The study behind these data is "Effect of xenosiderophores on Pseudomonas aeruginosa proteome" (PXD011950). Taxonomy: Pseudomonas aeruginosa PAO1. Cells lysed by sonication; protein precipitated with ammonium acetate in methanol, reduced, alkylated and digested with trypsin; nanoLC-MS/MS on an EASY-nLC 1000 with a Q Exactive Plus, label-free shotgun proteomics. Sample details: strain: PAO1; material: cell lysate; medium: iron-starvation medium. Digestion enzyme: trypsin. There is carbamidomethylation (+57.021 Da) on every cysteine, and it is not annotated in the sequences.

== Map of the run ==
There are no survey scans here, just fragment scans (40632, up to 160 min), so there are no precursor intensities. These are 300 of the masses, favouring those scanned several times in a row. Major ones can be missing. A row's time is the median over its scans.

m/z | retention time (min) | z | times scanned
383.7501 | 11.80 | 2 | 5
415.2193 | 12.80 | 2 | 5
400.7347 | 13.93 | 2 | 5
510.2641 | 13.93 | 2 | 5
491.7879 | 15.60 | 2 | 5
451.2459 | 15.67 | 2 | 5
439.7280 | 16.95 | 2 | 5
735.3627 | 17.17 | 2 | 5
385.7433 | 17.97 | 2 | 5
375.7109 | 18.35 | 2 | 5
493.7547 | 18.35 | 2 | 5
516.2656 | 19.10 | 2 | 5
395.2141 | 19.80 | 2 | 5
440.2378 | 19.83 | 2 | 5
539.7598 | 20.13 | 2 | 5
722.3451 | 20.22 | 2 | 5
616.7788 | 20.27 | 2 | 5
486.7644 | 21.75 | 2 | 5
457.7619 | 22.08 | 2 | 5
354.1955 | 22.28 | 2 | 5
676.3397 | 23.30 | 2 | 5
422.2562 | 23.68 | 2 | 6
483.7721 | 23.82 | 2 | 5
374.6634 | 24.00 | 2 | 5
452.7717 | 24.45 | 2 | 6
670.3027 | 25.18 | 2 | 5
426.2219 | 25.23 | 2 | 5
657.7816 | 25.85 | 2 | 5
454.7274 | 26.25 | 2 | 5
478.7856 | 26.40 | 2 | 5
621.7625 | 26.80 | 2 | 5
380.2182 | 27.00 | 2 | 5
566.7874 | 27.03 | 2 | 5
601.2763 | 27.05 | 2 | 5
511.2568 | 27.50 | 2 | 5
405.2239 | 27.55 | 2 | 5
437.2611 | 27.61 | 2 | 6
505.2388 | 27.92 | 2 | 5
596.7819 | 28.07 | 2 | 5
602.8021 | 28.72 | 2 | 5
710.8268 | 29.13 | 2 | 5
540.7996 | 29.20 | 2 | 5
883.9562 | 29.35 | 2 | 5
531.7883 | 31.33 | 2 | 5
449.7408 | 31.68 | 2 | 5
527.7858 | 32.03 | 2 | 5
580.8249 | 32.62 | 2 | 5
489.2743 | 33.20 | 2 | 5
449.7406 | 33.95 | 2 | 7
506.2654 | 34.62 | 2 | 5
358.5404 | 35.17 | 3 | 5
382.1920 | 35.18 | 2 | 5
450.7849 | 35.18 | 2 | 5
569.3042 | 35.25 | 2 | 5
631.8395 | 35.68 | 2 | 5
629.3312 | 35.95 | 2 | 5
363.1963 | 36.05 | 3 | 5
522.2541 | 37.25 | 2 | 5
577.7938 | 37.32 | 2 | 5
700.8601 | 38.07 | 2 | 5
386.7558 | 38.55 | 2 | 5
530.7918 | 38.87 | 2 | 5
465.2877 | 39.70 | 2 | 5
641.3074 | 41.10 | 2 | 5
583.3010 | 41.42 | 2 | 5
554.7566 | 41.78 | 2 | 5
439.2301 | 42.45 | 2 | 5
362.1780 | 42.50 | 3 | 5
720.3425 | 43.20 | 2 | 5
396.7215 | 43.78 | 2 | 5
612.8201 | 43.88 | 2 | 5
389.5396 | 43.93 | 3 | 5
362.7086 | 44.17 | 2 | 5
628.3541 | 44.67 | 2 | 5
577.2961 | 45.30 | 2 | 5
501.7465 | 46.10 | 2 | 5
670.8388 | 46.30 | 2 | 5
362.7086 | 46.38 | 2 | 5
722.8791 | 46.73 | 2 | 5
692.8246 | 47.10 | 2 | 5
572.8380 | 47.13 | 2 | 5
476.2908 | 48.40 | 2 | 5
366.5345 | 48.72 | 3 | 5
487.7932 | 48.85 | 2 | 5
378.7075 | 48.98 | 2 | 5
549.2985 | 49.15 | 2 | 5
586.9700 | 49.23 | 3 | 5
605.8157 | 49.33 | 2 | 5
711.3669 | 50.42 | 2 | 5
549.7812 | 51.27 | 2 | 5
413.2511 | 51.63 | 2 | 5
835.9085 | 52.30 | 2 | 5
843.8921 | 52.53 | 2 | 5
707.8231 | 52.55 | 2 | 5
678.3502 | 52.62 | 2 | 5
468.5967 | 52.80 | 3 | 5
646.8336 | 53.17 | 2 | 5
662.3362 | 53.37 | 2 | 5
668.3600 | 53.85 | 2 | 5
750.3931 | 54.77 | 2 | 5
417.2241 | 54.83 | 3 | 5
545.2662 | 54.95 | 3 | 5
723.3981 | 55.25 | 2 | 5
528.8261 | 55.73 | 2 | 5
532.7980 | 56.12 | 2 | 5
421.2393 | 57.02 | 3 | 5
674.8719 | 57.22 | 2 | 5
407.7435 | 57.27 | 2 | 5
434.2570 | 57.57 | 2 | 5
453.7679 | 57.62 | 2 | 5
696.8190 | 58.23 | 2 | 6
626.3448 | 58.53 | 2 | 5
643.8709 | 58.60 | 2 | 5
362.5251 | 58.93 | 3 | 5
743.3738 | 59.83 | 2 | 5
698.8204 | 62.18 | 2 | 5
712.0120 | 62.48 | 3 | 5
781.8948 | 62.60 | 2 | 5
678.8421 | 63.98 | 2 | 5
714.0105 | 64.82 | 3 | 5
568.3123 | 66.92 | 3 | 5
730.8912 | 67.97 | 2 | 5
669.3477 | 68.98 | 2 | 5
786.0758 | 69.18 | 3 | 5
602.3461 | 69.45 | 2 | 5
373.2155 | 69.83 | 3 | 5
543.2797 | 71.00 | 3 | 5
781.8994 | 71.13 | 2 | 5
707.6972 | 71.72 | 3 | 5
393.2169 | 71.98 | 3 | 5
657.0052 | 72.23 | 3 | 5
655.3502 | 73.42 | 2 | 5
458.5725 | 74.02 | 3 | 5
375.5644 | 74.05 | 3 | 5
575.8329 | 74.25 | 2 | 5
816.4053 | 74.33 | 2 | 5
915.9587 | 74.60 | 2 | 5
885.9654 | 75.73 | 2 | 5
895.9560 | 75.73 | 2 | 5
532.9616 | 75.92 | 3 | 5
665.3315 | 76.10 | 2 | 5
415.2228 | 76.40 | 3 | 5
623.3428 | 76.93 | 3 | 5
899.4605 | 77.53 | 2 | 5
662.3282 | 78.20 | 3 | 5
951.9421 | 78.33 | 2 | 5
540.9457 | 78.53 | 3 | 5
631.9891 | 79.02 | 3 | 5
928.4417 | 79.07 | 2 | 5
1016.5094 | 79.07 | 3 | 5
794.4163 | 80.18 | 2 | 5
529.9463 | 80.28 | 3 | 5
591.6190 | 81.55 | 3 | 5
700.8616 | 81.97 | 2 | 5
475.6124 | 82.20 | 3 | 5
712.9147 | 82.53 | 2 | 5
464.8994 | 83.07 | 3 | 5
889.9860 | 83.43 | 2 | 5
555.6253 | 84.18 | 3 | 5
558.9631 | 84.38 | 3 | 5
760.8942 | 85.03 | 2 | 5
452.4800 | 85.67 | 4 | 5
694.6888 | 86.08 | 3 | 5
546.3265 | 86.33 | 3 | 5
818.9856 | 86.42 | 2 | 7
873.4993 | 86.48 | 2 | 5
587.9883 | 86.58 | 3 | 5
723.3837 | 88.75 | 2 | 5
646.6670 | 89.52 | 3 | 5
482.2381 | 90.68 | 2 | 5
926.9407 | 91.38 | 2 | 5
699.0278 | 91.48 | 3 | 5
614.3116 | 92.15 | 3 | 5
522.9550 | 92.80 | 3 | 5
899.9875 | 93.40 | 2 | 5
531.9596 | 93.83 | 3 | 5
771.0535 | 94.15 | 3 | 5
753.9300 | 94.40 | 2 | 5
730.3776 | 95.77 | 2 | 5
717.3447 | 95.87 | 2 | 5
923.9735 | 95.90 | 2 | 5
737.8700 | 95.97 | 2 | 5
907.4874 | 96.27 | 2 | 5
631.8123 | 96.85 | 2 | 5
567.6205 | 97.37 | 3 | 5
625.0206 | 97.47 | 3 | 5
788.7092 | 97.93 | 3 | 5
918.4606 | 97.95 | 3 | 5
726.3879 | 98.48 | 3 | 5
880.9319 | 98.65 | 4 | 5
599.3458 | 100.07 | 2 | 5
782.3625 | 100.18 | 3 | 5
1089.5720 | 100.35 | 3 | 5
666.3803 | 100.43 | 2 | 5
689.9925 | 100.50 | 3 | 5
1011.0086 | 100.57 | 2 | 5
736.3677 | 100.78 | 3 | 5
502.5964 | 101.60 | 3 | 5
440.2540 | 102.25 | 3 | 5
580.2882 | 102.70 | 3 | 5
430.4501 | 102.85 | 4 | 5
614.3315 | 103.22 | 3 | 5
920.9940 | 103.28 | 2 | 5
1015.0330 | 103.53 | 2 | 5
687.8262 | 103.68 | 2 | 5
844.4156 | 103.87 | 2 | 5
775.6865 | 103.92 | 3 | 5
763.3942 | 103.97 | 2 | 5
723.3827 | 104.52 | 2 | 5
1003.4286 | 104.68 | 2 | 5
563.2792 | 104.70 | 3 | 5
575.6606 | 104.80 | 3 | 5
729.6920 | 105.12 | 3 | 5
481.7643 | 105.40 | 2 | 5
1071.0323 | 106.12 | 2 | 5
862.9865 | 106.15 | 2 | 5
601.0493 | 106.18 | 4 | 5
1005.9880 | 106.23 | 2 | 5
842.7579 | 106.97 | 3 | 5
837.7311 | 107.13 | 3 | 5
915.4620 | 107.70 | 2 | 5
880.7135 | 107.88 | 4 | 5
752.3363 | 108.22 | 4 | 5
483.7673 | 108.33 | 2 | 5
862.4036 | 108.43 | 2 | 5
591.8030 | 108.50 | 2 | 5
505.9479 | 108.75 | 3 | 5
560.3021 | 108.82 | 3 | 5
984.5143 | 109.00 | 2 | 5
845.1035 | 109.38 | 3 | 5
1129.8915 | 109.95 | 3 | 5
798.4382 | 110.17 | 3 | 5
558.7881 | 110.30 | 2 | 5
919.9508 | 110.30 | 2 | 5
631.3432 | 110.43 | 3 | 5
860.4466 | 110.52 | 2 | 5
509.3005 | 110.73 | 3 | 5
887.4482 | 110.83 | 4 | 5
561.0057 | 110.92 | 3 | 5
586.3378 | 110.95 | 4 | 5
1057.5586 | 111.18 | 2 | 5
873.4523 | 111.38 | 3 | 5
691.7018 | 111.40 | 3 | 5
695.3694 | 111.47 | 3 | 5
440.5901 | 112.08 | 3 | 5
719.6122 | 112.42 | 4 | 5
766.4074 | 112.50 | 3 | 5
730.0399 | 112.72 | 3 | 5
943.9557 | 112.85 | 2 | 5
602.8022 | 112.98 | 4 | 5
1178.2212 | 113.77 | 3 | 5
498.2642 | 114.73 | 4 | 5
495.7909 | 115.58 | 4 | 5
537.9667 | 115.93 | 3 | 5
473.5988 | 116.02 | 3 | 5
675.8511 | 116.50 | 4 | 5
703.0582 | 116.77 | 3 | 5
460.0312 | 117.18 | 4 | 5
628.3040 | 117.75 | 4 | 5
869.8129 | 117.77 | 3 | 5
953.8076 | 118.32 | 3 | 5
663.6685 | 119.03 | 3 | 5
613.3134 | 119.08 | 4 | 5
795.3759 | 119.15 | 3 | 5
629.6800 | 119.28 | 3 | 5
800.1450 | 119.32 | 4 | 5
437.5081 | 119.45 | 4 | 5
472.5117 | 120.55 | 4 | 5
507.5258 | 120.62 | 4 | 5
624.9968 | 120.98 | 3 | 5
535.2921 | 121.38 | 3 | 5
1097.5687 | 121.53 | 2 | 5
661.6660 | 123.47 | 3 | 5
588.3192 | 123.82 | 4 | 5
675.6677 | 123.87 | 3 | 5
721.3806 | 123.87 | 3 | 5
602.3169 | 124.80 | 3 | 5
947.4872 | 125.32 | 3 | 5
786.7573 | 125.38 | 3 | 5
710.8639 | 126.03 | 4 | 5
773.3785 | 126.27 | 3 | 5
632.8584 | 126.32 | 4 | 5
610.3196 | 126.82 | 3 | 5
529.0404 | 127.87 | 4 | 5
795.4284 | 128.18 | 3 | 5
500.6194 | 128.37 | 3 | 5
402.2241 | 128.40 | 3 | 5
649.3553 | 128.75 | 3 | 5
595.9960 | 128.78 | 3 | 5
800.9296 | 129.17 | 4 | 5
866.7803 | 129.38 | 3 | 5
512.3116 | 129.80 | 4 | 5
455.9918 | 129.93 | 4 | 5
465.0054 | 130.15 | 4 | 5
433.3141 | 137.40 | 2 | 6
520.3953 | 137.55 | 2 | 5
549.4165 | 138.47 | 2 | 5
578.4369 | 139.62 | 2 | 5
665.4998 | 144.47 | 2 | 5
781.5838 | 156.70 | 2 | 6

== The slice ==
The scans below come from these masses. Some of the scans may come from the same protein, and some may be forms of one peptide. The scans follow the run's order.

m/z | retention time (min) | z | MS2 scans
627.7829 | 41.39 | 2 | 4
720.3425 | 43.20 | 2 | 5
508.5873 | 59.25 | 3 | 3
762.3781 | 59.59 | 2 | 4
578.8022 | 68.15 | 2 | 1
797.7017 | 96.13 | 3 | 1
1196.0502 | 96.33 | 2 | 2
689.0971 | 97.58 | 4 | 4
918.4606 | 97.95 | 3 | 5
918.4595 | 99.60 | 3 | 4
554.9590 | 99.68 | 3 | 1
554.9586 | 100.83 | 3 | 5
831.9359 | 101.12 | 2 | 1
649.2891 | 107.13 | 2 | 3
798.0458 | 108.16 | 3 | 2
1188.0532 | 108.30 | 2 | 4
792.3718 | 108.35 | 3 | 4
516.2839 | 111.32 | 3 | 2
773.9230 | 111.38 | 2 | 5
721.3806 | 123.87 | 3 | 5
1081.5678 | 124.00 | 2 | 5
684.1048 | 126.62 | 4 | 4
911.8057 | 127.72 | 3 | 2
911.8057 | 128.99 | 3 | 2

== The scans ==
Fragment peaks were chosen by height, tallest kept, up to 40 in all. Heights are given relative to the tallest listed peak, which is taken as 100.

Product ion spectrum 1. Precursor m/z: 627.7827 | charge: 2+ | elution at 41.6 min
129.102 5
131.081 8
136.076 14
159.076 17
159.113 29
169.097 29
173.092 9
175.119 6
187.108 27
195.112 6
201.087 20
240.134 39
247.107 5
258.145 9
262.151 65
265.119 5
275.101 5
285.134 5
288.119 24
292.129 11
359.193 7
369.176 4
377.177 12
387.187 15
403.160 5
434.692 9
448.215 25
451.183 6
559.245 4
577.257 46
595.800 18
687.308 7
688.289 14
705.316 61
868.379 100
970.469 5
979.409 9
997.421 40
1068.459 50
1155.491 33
Call: VSAEYQEADSR (confident, 99%)
From: Fe(3+)-pyochelin receptor (fptA, P42512)
Labelled peaks:
y1 175.119
y2 262.151
y3 377.177
y4 448.215
y5 577.257
y6 705.316
y7 868.379
y7^2+ 434.692
y8 997.421
y9 1068.459
y10 1155.491
b2 187.108
b3 258.145
b4 387.187
y5-H2O 559.245
y6-H2O 687.308
y6-NH3 688.289
y8-H2O 979.409
b2-H2O 169.097
b3-H2O 240.134
b4-H2O 369.176
a2 159.113
a4 359.193
int. SA-CO 131.081
int. SA 159.076
int. AE-CO 173.092
int. AE 201.087
int. SAE 288.119
int. YQ 292.129
int. SAEY 451.183
imm(Y) 136.076

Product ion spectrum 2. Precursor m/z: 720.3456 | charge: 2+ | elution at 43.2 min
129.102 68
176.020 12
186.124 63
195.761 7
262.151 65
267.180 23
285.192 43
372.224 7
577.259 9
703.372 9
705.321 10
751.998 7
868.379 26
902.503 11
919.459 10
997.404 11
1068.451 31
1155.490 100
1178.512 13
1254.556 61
Relative to scan 1, the neutral mass is about 185.13 Da heavier. The peaks in common include that scan's y2, y5, y6, y7, y9 and y10. Shifted by that mass: that scan's b2 to 372.224 (b4 here).
Call: GKVSAEYQEADSR (confident, 99%)
From: Fe(3+)-pyochelin receptor (fptA, P42512)
Labelled peaks:
y2 262.151
y5 577.259
y6 705.321
y7 868.379
y9 1068.451
y10 1155.490
y11 1254.556
b2 186.124
b3 285.192
b4 372.224
b3-H2O 267.180

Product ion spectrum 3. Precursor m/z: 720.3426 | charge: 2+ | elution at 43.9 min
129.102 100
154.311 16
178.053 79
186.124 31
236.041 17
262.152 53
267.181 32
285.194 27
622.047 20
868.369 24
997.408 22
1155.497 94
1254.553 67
The same precursor as scan 2. Recurring here: that scan's b2, b3, y2, y7, y10 and y11.
Call: GKVSAEYQEADSR (probable, 90%)
From: Fe(3+)-pyochelin receptor (fptA, P42512)
Labelled peaks:
y2 262.152
y7 868.369
y8 997.408
y10 1155.497
y11 1254.553
b2 186.124
b3 285.194
b3-H2O 267.181

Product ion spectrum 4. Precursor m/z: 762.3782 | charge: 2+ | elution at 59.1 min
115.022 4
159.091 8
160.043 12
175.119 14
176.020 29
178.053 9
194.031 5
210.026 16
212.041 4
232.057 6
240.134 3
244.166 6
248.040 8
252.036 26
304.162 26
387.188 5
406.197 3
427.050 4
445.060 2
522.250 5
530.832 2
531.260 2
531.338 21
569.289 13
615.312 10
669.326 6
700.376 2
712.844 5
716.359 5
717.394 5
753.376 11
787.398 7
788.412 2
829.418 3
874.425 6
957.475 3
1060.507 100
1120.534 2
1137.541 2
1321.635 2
Against scan 1, the neutral mass is about 269.19 Da heavier. Recurring here: that scan's b4 and y1. Moved by the same mass, divided by the ion's charge: that scan's y2 to 531.338 (y4 here), y4 to 717.394 (y6 here), y7^2+ to 569.289 (y9^2+ here).
Call: VSAEYQEADSRLR (confident, 99%)
From: Fe(3+)-pyochelin receptor (fptA, P42512)
Labelled peaks:
y1 175.119
y4 531.338
y6 717.394
y9^2+ 569.289
y11^2+ 669.326
y12^2+ 712.844
b4 387.188
y6-NH3 700.376
y7-NH3 829.418
y8-NH3 957.475
y9-NH3 1120.534
b3-H2O 240.134
p-H2O^2+ 753.376

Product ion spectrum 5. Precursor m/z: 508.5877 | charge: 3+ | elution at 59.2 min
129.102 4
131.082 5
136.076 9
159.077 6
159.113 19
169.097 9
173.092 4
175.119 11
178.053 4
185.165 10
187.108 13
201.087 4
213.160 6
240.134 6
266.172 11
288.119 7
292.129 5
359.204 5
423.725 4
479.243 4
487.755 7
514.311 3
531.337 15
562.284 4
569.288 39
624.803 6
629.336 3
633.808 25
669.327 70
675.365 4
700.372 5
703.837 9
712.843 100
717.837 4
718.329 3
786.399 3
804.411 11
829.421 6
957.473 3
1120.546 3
The same neutral mass as scan 4, at another charge and at about the same time. Recurring here: that scan's y1, y4, y9^2+, y11^2+ and y12^2+.
Call: VSAEYQEADSRLR (confident, 99%)
From: Fe(3+)-pyochelin receptor (fptA, P42512)
Labelled peaks:
y1 175.119
y4 531.337
y4^2+ 266.172
y6^2+ 359.204
y7^2+ 423.725
y8^2+ 487.755
y9^2+ 569.288
y10^2+ 633.808
y11^2+ 669.327
y12^2+ 712.843
b2 187.108
y4-NH3 514.311
y5-NH3 629.336
y6-NH3 700.372
y7-NH3 829.421
y8-NH3 957.473
y8-NH3^2+ 479.243
y9-NH3 1120.546
y10-H2O^2+ 624.803
y12-H2O^2+ 703.837
b2-H2O 169.097
b3-H2O 240.134
a2 159.113
int. SA-CO 131.082
int. SA 159.077
int. AE-CO 173.092
int. AE 201.087
int. SAE 288.119
int. YQ 292.129
imm(Y) 136.076

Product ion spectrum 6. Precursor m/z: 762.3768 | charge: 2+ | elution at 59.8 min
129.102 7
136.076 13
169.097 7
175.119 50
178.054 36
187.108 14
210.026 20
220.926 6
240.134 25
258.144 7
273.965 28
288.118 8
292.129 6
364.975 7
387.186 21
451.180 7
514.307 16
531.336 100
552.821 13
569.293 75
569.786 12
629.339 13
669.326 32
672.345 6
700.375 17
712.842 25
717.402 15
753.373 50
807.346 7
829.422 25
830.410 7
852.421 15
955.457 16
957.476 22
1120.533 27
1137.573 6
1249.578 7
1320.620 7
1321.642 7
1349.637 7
The same neutral mass as scan 5, in a different charge state. Recurring here: that scan's b2, y1, y4, y9^2+, y11^2+ and y12^2+.
Call: VSAEYQEADSRLR (confident, 99%)
From: Fe(3+)-pyochelin receptor (fptA, P42512)
Labelled peaks:
y1 175.119
y4 531.336
y6 717.402
y9 1137.573
y9^2+ 569.293
y11^2+ 669.326
y12^2+ 712.842
b2 187.108
b3 258.144
b4 387.186
b7 807.346
b12 1349.637
y4-NH3 514.307
y5-NH3 629.339
y6-NH3 700.375
y7-NH3 829.422
y8-NH3 957.476
y9-NH3 1120.533
y10-NH3 1249.578
y11-NH3 1320.620
b2-H2O 169.097
b3-H2O 240.134
a12 1321.642
p-H2O^2+ 753.373
int. SAE 288.118
int. YQ 292.129
int. SAEY 451.180
imm(Y) 136.076

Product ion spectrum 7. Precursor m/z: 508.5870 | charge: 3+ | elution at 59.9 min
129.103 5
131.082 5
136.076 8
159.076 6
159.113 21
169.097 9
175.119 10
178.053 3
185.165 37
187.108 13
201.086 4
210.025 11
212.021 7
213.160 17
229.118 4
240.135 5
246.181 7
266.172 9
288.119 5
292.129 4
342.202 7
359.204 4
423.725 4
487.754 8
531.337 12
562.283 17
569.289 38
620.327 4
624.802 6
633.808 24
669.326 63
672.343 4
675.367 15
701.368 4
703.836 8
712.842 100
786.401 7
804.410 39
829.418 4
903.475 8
Same neutral mass as scan 6, at another charge and at about the same time. Shared peaks include scan 6's b2, y1, y4, y9^2+, y11^2+ and y12^2+.
Call: VSAEYQEADSRLR (confident, 99%)
From: Fe(3+)-pyochelin receptor (fptA, P42512)
Labelled peaks:
y1 175.119
y4 531.337
y4^2+ 266.172
y6^2+ 359.204
y7^2+ 423.725
y8^2+ 487.754
y9^2+ 569.289
y10^2+ 633.808
y11^2+ 669.326
y12^2+ 712.842
b2 187.108
y7-NH3 829.418
y10-H2O^2+ 624.802
y12-H2O^2+ 703.836
b2-H2O 169.097
b3-H2O 240.135
a2 159.113
int. SA-CO 131.082
int. SA 159.076
int. AE 201.086
int. SAE 288.119
int. YQ 292.129
imm(Y) 136.076

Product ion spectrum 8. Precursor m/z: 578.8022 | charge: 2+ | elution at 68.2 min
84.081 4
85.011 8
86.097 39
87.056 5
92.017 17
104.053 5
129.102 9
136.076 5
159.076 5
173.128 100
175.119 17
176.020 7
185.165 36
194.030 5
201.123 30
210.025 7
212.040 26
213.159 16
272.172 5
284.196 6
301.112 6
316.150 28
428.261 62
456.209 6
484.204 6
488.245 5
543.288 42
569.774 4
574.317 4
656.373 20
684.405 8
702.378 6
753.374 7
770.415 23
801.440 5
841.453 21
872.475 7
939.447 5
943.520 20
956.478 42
Call: SLDANLN(+0.98)GPVR (confident, 99%)
From: Fe(3+)-pyochelin receptor (fptA, P42512)
Labelled peaks:
y1 175.119
y4 428.261
y5 543.288
y6 656.373
y7 770.415
y8 841.453
y9 956.478
b2 201.123
b3 316.150
y9-NH3 939.447
b5-NH3 484.204
a2 173.128
int. DAN 301.112
imm(L/I) 86.097
imm(N) 87.056

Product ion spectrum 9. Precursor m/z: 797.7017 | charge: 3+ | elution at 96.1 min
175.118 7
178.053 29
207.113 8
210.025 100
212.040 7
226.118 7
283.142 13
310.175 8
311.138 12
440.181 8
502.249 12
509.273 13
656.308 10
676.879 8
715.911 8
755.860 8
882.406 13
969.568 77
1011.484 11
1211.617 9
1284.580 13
Call: YAGSFGAIDPQTGDGGQLM(+15.99)GAAYK (probable, 90%)
From: Fe(3+)-pyochelin receptor (fptA, P42512)
Labelled peaks:
y2 310.175
y5 509.273
y6 656.308
y10 1011.484
y13 1284.580
b9 882.406
a2 207.113

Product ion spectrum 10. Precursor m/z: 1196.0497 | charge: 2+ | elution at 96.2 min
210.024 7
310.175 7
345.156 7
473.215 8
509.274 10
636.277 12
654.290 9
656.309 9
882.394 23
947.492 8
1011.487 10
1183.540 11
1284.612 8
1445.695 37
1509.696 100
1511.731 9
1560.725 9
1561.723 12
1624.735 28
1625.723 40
The same neutral mass as scan 9, at another charge and at about the same time. Shared peaks include that scan's b9, y2, y5, y6 and y10.
Call: YAGSFGAIDPQTGDGGQLM(+15.99)GAAYK (probable, 90%)
From: Fe(3+)-pyochelin receptor (fptA, P42512)
Labelled peaks:
y2 310.175
y5 509.274
y6 656.309
y10 1011.487
y12 1183.540
y13 1284.612
y15 1509.696
y16 1624.735
b7 654.290
b9 882.394
y10-CH4SO 947.492
y15-CH4SO 1445.695
y16-CH4SO 1560.725
b7-H2O 636.277
y16-CH4SO 13C 1561.723

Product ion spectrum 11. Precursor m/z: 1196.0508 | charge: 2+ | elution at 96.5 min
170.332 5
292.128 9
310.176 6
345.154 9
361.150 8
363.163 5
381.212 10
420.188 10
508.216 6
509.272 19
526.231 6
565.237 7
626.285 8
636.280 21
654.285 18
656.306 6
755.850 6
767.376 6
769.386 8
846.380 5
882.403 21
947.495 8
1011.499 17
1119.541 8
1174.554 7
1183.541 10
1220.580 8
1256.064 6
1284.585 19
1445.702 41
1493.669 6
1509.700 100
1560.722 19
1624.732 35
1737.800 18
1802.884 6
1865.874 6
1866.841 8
The same precursor as scan 10 and at about the same time. Recurring here: that scan's y2, y5, y6, y10, y12, y13, y15 and y16.
Call: YAGSFGAIDPQTGDGGQLM(+15.99)GAAYK (confident, 99%)
From: Fe(3+)-pyochelin receptor (fptA, P42512)
Labelled peaks:
y2 310.176
y3 381.212
y5 509.272
y6 656.306
y7 769.386
y10 1011.499
y12 1183.541
y13 1284.585
y15 1509.700
y16 1624.732
y17 1737.800
y19 1865.874
b3 292.128
b5 526.231
b7 654.285
b8 767.376
b9 882.403
y10-CH4SO 947.495
y12-CH4SO 1119.541
y15-CH4SO 1445.702
y16-CH4SO 1560.722
b4-H2O 361.150
b5-H2O 508.216
b6-H2O 565.237
b7-H2O 636.280

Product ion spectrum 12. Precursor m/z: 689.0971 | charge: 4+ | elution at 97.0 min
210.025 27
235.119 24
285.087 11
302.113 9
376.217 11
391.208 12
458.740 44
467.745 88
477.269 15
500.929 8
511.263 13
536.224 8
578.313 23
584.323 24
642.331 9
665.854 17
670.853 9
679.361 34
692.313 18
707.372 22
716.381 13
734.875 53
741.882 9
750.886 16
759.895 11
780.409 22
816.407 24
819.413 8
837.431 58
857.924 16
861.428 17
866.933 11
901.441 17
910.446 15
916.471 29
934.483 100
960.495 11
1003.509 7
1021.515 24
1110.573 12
Call: WDPHGVPRPQIGQYTSPGTTTTTQK (confident, 99%)
From: Fe(3+)-pyochelin receptor (fptA, P42512)
Labelled peaks:
y3 376.217
y4 477.269
y5 578.313
y6 679.361
y7 780.409
y8 837.431
y9 934.483
y9^2+ 467.745
y10 1021.515
y10^2+ 511.263
b2 302.113
b4 536.224
b6 692.313
b11^2+ 642.331
b13^2+ 734.875
b14^2+ 816.407
b15^2+ 866.933
b16^2+ 910.446
y8-H2O 819.413
y9-H2O 916.471
y9-H2O^2+ 458.740
y10-H2O 1003.509
b15-H2O^2+ 857.924
b16-H2O^2+ 901.441
int. PH 235.119
int. PHGV 391.208

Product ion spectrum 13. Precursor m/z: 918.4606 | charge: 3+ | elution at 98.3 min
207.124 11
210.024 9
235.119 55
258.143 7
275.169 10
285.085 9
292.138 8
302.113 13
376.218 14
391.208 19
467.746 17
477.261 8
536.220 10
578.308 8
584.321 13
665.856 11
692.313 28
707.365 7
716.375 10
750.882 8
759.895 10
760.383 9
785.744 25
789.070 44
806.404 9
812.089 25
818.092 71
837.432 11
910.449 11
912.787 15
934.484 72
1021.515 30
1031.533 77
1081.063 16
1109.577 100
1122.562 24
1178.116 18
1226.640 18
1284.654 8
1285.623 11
Same neutral mass as scan 12, at another charge. Shared peaks include that scan's b16^2+, y3, y4, y5, y8, y9, y9^2+ and y10.
Call: WDPHGVPRPQIGQYTSPGTTTTTQK (confident, 99%)
From: Fe(3+)-pyochelin receptor (fptA, P42512)
Labelled peaks:
y2 275.169
y3 376.218
y4 477.261
y5 578.308
y8 837.432
y9 934.484
y9^2+ 467.746
y10 1021.515
y11 1122.562
y12 1285.623
y19^2+ 1031.533
y20^2+ 1081.063
y21^2+ 1109.577
y22^2+ 1178.116
y22^3+ 785.744
y23^2+ 1226.640
y23^3+ 818.092
b2 302.113
b4 536.220
b6 692.313
b16^2+ 910.449
y2-NH3 258.143
p-NH3^3+ 912.787
int. PH-CO 207.124
int. PH 235.119
int. PHG 292.138
int. PHGV 391.208

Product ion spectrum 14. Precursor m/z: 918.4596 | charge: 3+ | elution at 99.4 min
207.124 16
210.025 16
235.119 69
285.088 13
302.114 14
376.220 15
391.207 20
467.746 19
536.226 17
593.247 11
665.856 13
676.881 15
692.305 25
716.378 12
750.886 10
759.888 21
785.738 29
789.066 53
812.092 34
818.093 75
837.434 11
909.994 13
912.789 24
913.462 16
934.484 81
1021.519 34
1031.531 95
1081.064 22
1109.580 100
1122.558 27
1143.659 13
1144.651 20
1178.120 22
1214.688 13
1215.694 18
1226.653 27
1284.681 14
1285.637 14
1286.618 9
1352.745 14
The same neutral mass as scan 12, in a different charge state, but 2 min later. The peaks in common include that scan's b2, b4, y3, y8, y9, y9^2+ and y10.
Call: WDPHGVPRPQIGQYTSPGTTTTTQK (probable, 90%)
From: Fe(3+)-pyochelin receptor (fptA, P42512)
Labelled peaks:
y3 376.220
y8 837.434
y9 934.484
y9^2+ 467.746
y10 1021.519
y11 1122.558
y12 1285.637
y19^2+ 1031.531
y20^2+ 1081.064
y21^2+ 1109.580
y22^2+ 1178.120
y22^3+ 785.738
y23^3+ 818.093
b2 302.114
b4 536.226
b5 593.247
p-NH3^3+ 912.789
int. PH-CO 207.124
int. PH 235.119
int. PHGV 391.207

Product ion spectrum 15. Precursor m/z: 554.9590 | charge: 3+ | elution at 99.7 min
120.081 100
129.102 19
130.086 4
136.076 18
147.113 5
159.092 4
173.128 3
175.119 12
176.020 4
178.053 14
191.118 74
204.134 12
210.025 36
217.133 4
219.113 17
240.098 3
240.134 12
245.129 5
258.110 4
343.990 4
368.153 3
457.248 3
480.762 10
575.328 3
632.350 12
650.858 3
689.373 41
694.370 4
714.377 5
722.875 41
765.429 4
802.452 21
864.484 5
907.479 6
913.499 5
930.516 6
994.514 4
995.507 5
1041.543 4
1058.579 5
Call: AFGSLEQQLGGGWKGK (confident, 99%)
From: Fe(3+)-pyochelin receptor (fptA, P42512)
Labelled peaks:
y1 147.113
y2 204.134
y5 575.328
y6 632.350
y7 689.373
y8 802.452
y9 930.516
y10 1058.579
y12^2+ 650.858
y13^2+ 694.370
y14^2+ 722.875
b2 219.113
y1-H2O 129.102
y1-NH3 130.086
y9-NH3^2+ 457.248
y10-NH3 1041.543
a2 191.118
int. EQ-H2O 240.098
int. EQ 258.110
imm(F) 120.081
imm(W) 159.092

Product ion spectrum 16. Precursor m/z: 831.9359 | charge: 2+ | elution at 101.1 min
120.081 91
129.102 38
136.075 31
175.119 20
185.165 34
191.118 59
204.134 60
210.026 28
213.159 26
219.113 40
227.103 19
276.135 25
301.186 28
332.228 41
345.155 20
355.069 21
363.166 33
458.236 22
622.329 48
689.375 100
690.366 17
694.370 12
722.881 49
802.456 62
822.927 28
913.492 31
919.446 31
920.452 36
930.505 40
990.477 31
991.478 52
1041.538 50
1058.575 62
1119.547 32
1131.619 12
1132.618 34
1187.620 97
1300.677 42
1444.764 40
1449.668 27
The same neutral mass as scan 15, in a different charge state. Shared peaks include that scan's b2, y2, y7, y8, y9, y10, y13^2+ and y14^2+.
Call: AFGSLEQQLGGGWKGK (confident, 99%)
From: Fe(3+)-pyochelin receptor (fptA, P42512)
Labelled peaks:
y2 204.134
y3 332.228
y7 689.375
y8 802.456
y9 930.505
y10 1058.575
y11 1187.620
y13^2+ 694.370
y14 1444.764
y14^2+ 722.881
b2 219.113
b3 276.135
b4 363.166
y1-H2O 129.102
y9-NH3 913.492
y10-NH3 1041.538
b4-H2O 345.155
b5-H2O 458.236
a2 191.118
p-H2O^2+ 822.927
imm(F) 120.081

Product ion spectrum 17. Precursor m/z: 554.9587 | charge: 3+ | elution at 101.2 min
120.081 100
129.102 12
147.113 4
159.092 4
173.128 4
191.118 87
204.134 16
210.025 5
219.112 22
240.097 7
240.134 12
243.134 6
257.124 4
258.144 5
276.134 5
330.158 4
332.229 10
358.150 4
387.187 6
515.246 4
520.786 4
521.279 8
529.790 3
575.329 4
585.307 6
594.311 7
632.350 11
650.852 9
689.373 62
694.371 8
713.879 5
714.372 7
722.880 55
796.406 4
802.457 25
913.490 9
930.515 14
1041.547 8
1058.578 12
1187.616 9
The same precursor as scan 15, but 2 min later. The peaks in common include scan 15's y6, y7, y8, y9, y10, y12^2+, y13^2+ and y14^2+.
Call: AFGSLEQQLGGGWKGK (confident, 99%)
From: Fe(3+)-pyochelin receptor (fptA, P42512)
Labelled peaks:
y1 147.113
y2 204.134
y3 332.229
y5 575.329
y6 632.350
y7 689.373
y8 802.457
y9 930.515
y10 1058.578
y10^2+ 529.790
y11 1187.616
y11^2+ 594.311
y12^2+ 650.852
y13^2+ 694.371
y14^2+ 722.880
b2 219.112
b3 276.134
y1-H2O 129.102
y9-NH3 913.490
y10-NH3 1041.547
y10-NH3^2+ 521.279
y11-H2O^2+ 585.307
y14-H2O^2+ 713.879
y14-NH3^2+ 714.372
a2 191.118
int. GSL-H2O 240.134
int. LE 243.134
int. QQ 257.124
int. GSL 258.144
int. GGGW 358.150
int. GSLE 387.187
imm(F) 120.081
imm(W) 159.092

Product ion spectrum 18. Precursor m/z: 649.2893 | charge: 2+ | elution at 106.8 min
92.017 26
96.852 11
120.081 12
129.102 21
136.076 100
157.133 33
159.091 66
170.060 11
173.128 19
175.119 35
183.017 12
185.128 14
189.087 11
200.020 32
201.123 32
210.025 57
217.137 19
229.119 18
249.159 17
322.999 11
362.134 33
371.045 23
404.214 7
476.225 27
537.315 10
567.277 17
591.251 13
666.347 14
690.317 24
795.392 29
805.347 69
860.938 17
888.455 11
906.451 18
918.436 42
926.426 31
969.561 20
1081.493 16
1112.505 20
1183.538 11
Call: DTYLDVDWDR (confident, 99%)
From: Fe(3+)-pyochelin receptor (fptA, P42512)
Labelled peaks:
y1 175.119
y3 476.225
y4 591.251
y5 690.317
y6 805.347
y7 918.436
y8 1081.493
b3-H2O 362.134
a2 189.087
int. LD-CO 201.123
int. LD 229.119
imm(Y) 136.076
imm(W) 159.091
Probably co-isolated: IAWMEVYAGEK, charge 2, m/z 648.82; its peaks: b2 185.128, y4 404.214, y5 567.277, y6 666.347, y7 795.392, y8 926.426, y9 1112.505, y10 1183.538

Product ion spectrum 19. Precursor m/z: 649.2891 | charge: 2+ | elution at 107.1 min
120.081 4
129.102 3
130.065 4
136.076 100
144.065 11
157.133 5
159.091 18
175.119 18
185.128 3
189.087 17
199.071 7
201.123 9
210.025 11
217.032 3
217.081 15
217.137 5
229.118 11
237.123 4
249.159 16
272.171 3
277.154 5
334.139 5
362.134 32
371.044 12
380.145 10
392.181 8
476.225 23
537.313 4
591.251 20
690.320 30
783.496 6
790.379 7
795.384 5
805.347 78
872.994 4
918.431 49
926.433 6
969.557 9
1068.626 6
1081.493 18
Same precursor as scan 18 and at about the same time. Recurring here: scan 18's y1, y3, y4, y5, y6, y7 and y8.
Call: DTYLDVDWDR (confident, 99%)
From: Fe(3+)-pyochelin receptor (fptA, P42512)
Labelled peaks:
y1 175.119
y3 476.225
y4 591.251
y5 690.320
y6 805.347
y7 918.431
y8 1081.493
b2 217.081
b3 380.145
b2-H2O 199.071
b3-H2O 362.134
a2 189.087
int. LD-CO 201.123
int. LD 229.118
int. YL-CO 249.159
int. YL 277.154
int. YLD 392.181
imm(Y) 136.076
imm(W) 159.091

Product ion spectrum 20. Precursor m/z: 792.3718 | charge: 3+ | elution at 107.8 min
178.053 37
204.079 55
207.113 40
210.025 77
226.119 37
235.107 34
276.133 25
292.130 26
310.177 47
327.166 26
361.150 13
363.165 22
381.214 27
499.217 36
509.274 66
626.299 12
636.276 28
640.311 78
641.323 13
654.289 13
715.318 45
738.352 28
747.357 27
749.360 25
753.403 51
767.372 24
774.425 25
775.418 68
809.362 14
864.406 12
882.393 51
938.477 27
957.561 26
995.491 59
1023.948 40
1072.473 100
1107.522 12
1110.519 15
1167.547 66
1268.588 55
Against scan 9, the neutral mass is about 15.99 Da lighter. Recurring here: that scan's b9, y2 and y5. Shifted by that mass: scan 9's y6 to 640.311, y10 to 995.491, y13 to 1268.588.
Call: YAGSFGAIDPQTGDGGQLMGAAYK (confident, 99%)
From: Fe(3+)-pyochelin receptor (fptA, P42512)
Labelled peaks:
y2 310.177
y3 381.214
y5 509.274
y6 640.311
y7 753.403
y9 938.477
y10 995.491
y11 1110.519
y12 1167.547
y13 1268.588
y15^2+ 747.357
b2 235.107
b3 292.130
b7 654.289
b8 767.372
b9 882.393
b11 1107.522
y15-H2O^2+ 738.352
b4-H2O 361.150
b7-H2O 636.276
b8-H2O 749.360
a2 207.113
a7 626.299
int. PQ 226.119
int. FGA 276.133
int. PQT 327.166
int. AGSF 363.165
int. PQTGD 499.217

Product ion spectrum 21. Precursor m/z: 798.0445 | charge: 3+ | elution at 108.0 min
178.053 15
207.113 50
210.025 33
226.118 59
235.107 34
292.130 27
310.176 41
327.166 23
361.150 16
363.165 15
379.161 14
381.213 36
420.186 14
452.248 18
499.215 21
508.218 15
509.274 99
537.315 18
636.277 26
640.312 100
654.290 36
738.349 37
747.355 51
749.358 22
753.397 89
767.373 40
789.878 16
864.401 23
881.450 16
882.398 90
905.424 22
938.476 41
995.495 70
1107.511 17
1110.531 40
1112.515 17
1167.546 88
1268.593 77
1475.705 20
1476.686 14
Call: YAGSFGAIDP(+15.99)QTGDGGQLMGAAYK as its M+1 isotope (probable, 90%)
From: Fe(3+)-pyochelin receptor (fptA, P42512)
Labelled peaks:
y2 310.176
y3 381.213
y4 452.248
y5 509.274
y6 640.312
y7 753.397
y8 881.450
y9 938.476
y10 995.495
y11 1110.531
y12 1167.546
y13 1268.593
b2 235.107
b3 292.130
b4 379.161
b7 654.290
b8 767.373
b9 882.398
b4-H2O 361.150
b5-H2O 508.218
b7-H2O 636.277
b8-H2O 749.358
a2 207.113
int. AGSF 363.165

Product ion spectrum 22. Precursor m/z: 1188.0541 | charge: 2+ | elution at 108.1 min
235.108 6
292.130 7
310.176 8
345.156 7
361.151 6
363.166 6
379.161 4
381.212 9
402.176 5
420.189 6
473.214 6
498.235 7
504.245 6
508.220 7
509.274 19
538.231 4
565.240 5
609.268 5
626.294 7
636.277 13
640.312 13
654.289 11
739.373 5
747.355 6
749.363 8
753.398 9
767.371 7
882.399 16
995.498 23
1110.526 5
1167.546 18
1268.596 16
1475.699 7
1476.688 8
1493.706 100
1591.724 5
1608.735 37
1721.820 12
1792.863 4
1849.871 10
The same neutral mass as scan 20, at another charge and at about the same time. The peaks in common include scan 20's y5, y6, y7, y10, y11, y12, y13 and y15^2+.
Call: YAGSFGAIDPQTGDGGQLMGAAYK (confident, 99%)
From: Fe(3+)-pyochelin receptor (fptA, P42512)
Labelled peaks:
y2 310.176
y3 381.212
y5 509.274
y6 640.312
y7 753.398
y10 995.498
y11 1110.526
y12 1167.546
y13 1268.596
y15 1493.706
y15^2+ 747.355
y16 1608.735
y17 1721.820
y18 1792.863
y19 1849.871
b2 235.108
b3 292.130
b4 379.161
b7 654.289
b8 767.371
b9 882.399
y15-H2O 1475.699
y15-NH3 1476.688
b4-H2O 361.151
b5-H2O 508.220
b6-H2O 565.240
b7-H2O 636.277
b8-H2O 749.363
a7 626.294
a8 739.373
int. AGSF 363.166

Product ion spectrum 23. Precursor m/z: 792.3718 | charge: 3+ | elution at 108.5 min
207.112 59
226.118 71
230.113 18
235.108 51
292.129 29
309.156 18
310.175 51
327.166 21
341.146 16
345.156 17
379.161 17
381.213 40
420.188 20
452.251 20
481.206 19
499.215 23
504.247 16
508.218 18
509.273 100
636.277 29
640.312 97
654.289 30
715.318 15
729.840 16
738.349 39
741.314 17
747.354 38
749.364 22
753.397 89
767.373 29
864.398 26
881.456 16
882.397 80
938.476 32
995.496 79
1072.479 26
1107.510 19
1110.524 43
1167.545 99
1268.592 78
The same precursor as scan 20. The peaks in common include scan 20's y6, y7, y9, y10, y11, y12, y13 and y15^2+.
Call: YAGSFGAIDPQTGDGGQLMGAAYK (confident, 99%)
From: Fe(3+)-pyochelin receptor (fptA, P42512)
Labelled peaks:
y2 310.175
y3 381.213
y4 452.251
y5 509.273
y6 640.312
y7 753.397
y8 881.456
y9 938.476
y10 995.496
y11 1110.524
y12 1167.545
y13 1268.592
y15^2+ 747.354
b2 235.108
b3 292.129
b4 379.161
b7 654.289
b8 767.373
b9 882.397
b11 1107.510
y15-H2O^2+ 738.349
b5-H2O 508.218
b7-H2O 636.277
b8-H2O 749.364
a2 207.112
int. PQ 226.118
int. QT 230.113
int. PQT-H2O 309.156
int. PQT 327.166
int. DPQ 341.146
int. PQTGD 499.215

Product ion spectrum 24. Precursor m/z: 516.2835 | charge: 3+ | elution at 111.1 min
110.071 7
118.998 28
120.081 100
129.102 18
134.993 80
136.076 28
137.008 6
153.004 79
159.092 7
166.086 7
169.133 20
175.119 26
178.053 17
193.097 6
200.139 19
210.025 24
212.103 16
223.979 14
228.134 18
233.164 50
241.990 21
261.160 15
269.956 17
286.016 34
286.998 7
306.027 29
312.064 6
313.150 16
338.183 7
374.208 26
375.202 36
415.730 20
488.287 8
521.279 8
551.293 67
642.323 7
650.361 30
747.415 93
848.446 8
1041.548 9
Call: FLNLPNTPVNVYR (confident, 99%)
From: Fe(3+)-pyochelin receptor (fptA, P42512)
Labelled peaks:
y1 175.119
y2 338.183
y4 551.293
y5 650.361
y6 747.415
y6^2+ 374.208
b2 261.160
b3 375.202
b4 488.287
y7-H2O^2+ 415.730
y9-H2O 1041.548
y9-H2O^2+ 521.279
a2 233.164
int. LN-CO 200.139
int. PN 212.103
int. LN 228.134
int. PNT 313.150
imm(F) 120.081
imm(Y) 136.076

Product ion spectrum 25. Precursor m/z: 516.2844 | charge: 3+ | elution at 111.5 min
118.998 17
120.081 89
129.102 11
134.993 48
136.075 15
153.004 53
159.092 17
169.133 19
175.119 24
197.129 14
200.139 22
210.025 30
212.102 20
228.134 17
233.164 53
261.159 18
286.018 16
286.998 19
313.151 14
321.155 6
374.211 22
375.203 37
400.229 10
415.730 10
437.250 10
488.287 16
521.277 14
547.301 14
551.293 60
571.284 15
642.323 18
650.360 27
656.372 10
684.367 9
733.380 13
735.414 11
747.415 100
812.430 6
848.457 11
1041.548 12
Same precursor as scan 24 and at about the same time. The peaks in common include that scan's b2, b3, b4, y1, y4, y5, y6 and y6^2+.
Call: FLNLPNTPVNVYR (confident, 99%)
From: Fe(3+)-pyochelin receptor (fptA, P42512)
Labelled peaks:
y1 175.119
y3 437.250
y4 551.293
y5 650.360
y6 747.415
y6^2+ 374.211
y7 848.457
b2 261.159
b3 375.203
b4 488.287
y2-NH3 321.155
y7-H2O^2+ 415.730
y9-H2O 1041.548
y9-H2O^2+ 521.277
a2 233.164
int. PV-CO 169.133
int. PV 197.129
int. LN-CO 200.139
int. PN 212.102
int. LN 228.134
int. PNT 313.151
imm(F) 120.081
imm(Y) 136.075

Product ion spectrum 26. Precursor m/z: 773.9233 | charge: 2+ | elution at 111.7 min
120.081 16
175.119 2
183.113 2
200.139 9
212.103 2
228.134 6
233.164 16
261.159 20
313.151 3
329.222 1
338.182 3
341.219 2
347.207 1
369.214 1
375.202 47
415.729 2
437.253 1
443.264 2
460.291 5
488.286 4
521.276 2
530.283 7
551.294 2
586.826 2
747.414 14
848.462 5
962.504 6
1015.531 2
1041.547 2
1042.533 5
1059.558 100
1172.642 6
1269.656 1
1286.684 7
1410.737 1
Same neutral mass as scan 25, in a different charge state and at about the same time. Shared peaks include scan 25's b2, b3, b4, y1, y3, y4, y6 and y7.
Call: FLNLPNTPVNVYR (confident, 99%)
From: Fe(3+)-pyochelin receptor (fptA, P42512)
Labelled peaks:
y1 175.119
y2 338.182
y3 437.253
y4 551.294
y6 747.414
y7 848.462
y8 962.504
y9 1059.558
y9^2+ 530.283
y10 1172.642
y10^2+ 586.826
y11 1286.684
b2 261.159
b3 375.202
b4 488.286
y7-H2O^2+ 415.729
y9-H2O 1041.547
y9-NH3 1042.533
y9-H2O^2+ 521.276
y11-NH3 1269.656
a2 233.164
a3 347.207
a4 460.291
int. LN-CO 200.139
int. PN 212.103
int. LN 228.134
int. PNT 313.151
int. LNL 341.219
imm(F) 120.081

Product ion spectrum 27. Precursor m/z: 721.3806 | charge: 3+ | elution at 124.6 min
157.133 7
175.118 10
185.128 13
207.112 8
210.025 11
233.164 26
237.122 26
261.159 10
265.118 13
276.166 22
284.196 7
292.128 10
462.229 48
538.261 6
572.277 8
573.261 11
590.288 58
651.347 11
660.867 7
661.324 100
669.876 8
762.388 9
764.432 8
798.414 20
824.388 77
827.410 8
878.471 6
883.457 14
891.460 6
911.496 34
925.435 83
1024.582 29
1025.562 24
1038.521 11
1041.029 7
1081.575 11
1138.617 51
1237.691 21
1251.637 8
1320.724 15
Call: LFGLTHELLGGVTYAQGETR (confident, 99%)
From: Fe(3+)-pyochelin receptor (fptA, P42512)
Labelled peaks:
y1 175.118
y2 276.166
y4 462.229
y5 590.288
y6 661.324
y7 824.388
y8 925.435
y12 1251.637
b2 261.159
b7 798.414
b8 911.496
b9 1024.582
b11 1138.617
b12 1237.691
b13^2+ 669.876
y5-H2O 572.277
y5-NH3 573.261
b13-H2O 1320.724
b13-H2O^2+ 660.867
a2 233.164
int. TY-CO 237.122
int. TY 265.118
int. LLG 284.196

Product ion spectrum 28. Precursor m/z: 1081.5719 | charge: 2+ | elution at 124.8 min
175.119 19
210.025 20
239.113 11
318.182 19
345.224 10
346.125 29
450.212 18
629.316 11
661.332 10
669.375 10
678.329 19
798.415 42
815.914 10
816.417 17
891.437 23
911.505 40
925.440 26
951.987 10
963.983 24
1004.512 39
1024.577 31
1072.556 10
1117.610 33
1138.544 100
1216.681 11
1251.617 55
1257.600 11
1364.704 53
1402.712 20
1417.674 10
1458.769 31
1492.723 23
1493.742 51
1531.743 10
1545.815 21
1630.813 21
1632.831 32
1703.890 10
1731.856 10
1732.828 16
Same neutral mass as scan 27, in a different charge state and at about the same time. Shared peaks include that scan's b7, b8, b9, y1, y6, y8 and y12.
Call: LFGLTHELLGGVTYAQGETR (probable, 90%)
From: Fe(3+)-pyochelin receptor (fptA, P42512)
Labelled peaks:
y1 175.119
y6 661.332
y8 925.440
y11 1138.544
y12 1251.617
y13 1364.704
y14 1493.742
y15 1630.813
y15^2+ 815.914
y16 1731.856
b3 318.182
b6 669.375
b7 798.415
b8 911.505
b9 1024.577
p-H2O^2+ 1072.556
int. TH 239.113
y15^2+ 13C 816.417

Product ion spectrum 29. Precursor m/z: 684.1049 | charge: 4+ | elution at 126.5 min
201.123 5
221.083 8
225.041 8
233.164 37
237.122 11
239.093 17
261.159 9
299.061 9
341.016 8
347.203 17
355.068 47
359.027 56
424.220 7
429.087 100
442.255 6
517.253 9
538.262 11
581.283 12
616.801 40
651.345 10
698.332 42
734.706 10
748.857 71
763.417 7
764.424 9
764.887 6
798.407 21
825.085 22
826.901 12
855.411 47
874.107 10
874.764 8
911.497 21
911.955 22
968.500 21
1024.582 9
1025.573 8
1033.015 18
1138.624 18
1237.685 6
Compared with scan 28, the neutral mass is about 571.26 Da heavier. Recurring here: scan 28's b7, b8 and b9.
Call: LFGLTHELLGGVTYAQGETRQDTAR (confident, 99%)
From: Fe(3+)-pyochelin receptor (fptA, P42512)
Labelled peaks:
y3 347.203
y7^2+ 424.220
y9^2+ 517.253
y10^2+ 581.283
y11^2+ 616.801
y12^2+ 698.332
y13^2+ 748.857
y15^2+ 826.901
y16^2+ 855.411
y17^2+ 911.955
y18^2+ 968.500
y19^2+ 1033.015
y20^3+ 734.706
y23^3+ 825.085
y24^3+ 874.107
b2 261.159
b7 798.407
b8 911.497
b9 1024.582
b11 1138.624
b12 1237.685
a2 233.164
int. VT 201.123

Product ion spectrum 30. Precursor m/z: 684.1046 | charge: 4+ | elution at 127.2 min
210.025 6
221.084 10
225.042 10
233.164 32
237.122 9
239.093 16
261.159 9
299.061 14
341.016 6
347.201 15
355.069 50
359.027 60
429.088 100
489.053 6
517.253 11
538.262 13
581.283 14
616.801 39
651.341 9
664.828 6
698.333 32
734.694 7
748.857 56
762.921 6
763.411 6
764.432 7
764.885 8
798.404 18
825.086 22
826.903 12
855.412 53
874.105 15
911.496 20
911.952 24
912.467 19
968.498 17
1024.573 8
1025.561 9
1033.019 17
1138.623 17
Same precursor as scan 29. Shared peaks include that scan's y15^2+, y16^2+, y17^2+, y18^2+, y19^2+, y20^3+, y23^3+ and y24^3+.
Call: LFGLTHELLGGVTYAQGETRQDTAR (confident, 99%)
From: Fe(3+)-pyochelin receptor (fptA, P42512)
Labelled peaks:
y3 347.201
y9^2+ 517.253
y10^2+ 581.283
y11^2+ 616.801
y12^2+ 698.333
y13^2+ 748.857
y15^2+ 826.903
y16^2+ 855.412
y17^2+ 911.952
y18^2+ 968.498
y19^2+ 1033.019
y20^3+ 734.694
y23^3+ 825.086
y24^3+ 874.105
b2 261.159
b7 798.404
b8 911.496
b9 1024.573
b11 1138.623
a2 233.164

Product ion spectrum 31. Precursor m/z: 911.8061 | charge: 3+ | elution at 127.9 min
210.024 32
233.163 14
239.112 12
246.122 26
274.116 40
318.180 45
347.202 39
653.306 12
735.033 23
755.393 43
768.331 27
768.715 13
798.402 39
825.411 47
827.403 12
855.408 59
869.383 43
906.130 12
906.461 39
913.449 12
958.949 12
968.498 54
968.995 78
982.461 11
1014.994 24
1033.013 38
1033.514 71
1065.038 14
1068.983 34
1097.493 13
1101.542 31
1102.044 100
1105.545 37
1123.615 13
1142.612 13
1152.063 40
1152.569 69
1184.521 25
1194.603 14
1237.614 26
Same neutral mass as scan 29, at another charge. Shared peaks include scan 29's b7, y3, y16^2+, y18^2+ and y19^2+.
Call: LFGLTHELLGGVTYAQGETRQDTAR (probable, 90%)
From: Fe(3+)-pyochelin receptor (fptA, P42512)
Labelled peaks:
y3 347.202
y16^2+ 855.408
y18^2+ 968.498
y19^2+ 1033.013
y20^2+ 1101.542
y21^2+ 1152.063
b3 318.180
b7 798.402
a2 233.163
p-NH3^3+ 906.130
p-NH3^3+ 13C 906.461
y18^2+ 13C 968.995
y19^2+ 13C 1033.514
y21^2+ 13C 1152.569
Probably co-isolated: SWLNVPHVTQFDQSDITDMEAFR, charge 3, m/z 912.76; its peaks: b2 274.116, y5 653.306, y6 768.331, y7 869.383, y8 982.461, y9 1097.493, y10 1184.521

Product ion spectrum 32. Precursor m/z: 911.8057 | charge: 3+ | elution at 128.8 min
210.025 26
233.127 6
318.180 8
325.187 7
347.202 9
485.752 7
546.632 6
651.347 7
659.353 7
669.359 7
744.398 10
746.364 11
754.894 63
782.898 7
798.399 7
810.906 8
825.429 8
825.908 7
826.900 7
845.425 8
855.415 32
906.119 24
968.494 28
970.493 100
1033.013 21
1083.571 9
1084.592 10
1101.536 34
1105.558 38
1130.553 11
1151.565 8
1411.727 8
Same precursor as scan 31. Recurring here: scan 31's b3, b7, y3, y16^2+, y18^2+, y19^2+ and y20^2+.
Call: LFGLTHELLGGVTYAQGETRQDTAR (probable, 90%)
From: Fe(3+)-pyochelin receptor (fptA, P42512)
Labelled peaks:
y3 347.202
y15^2+ 826.900
y16^2+ 855.415
y18^2+ 968.494
y19^2+ 1033.013
y20^2+ 1101.536
b3 318.180
b6 669.359
b7 798.399
b6-H2O 651.347
p-NH3^3+ 906.119

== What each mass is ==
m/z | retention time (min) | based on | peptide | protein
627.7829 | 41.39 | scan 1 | VSAEYQEADSR | fptA
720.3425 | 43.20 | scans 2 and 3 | GKVSAEYQEADSR | fptA
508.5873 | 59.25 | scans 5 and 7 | VSAEYQEADSRLR | fptA
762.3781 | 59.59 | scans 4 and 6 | VSAEYQEADSRLR | fptA
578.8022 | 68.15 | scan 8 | SLDANLN(+0.98)GPVR | fptA
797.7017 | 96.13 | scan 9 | YAGSFGAIDPQTGDGGQLM(+15.99)GAAYK | fptA
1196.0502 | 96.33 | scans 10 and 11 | YAGSFGAIDPQTGDGGQLM(+15.99)GAAYK | fptA
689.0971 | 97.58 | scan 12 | WDPHGVPRPQIGQYTSPGTTTTTQK | fptA
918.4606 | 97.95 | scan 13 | WDPHGVPRPQIGQYTSPGTTTTTQK | fptA
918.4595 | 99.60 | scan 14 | WDPHGVPRPQIGQYTSPGTTTTTQK | fptA
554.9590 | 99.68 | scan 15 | AFGSLEQQLGGGWKGK | fptA
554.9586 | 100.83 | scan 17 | AFGSLEQQLGGGWKGK | fptA
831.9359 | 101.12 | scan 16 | AFGSLEQQLGGGWKGK | fptA
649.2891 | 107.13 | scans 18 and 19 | DTYLDVDWDR | fptA
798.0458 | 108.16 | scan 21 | YAGSFGAIDP(+15.99)QTGDGGQLMGAAYK as its M+1 isotope | fptA
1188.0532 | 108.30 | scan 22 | YAGSFGAIDPQTGDGGQLMGAAYK | fptA
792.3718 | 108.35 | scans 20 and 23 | YAGSFGAIDPQTGDGGQLMGAAYK | fptA
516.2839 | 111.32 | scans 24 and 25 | FLNLPNTPVNVYR | fptA
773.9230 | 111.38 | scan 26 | FLNLPNTPVNVYR | fptA
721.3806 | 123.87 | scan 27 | LFGLTHELLGGVTYAQGETR | fptA
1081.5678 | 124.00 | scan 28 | LFGLTHELLGGVTYAQGETR | fptA
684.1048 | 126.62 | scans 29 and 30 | LFGLTHELLGGVTYAQGETRQDTAR | fptA
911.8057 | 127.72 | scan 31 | LFGLTHELLGGVTYAQGETRQDTAR | fptA
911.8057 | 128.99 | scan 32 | LFGLTHELLGGVTYAQGETRQDTAR | fptA

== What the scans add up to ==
- Scans 1, 2, 3, 4, 5, 6, 7, 8, 9, 10, 11, 12, 13, 14, 15, 16, 17, 18, 19, 20, 21, 22, 23, 24, 25, 26, 27, 28, 29, 30, 31 and 32: 11 peptides of Fe(3+)-pyochelin receptor (fptA, P42512). These scans cover residues 288-297, 305-357 and 364-437 of its 720 residues.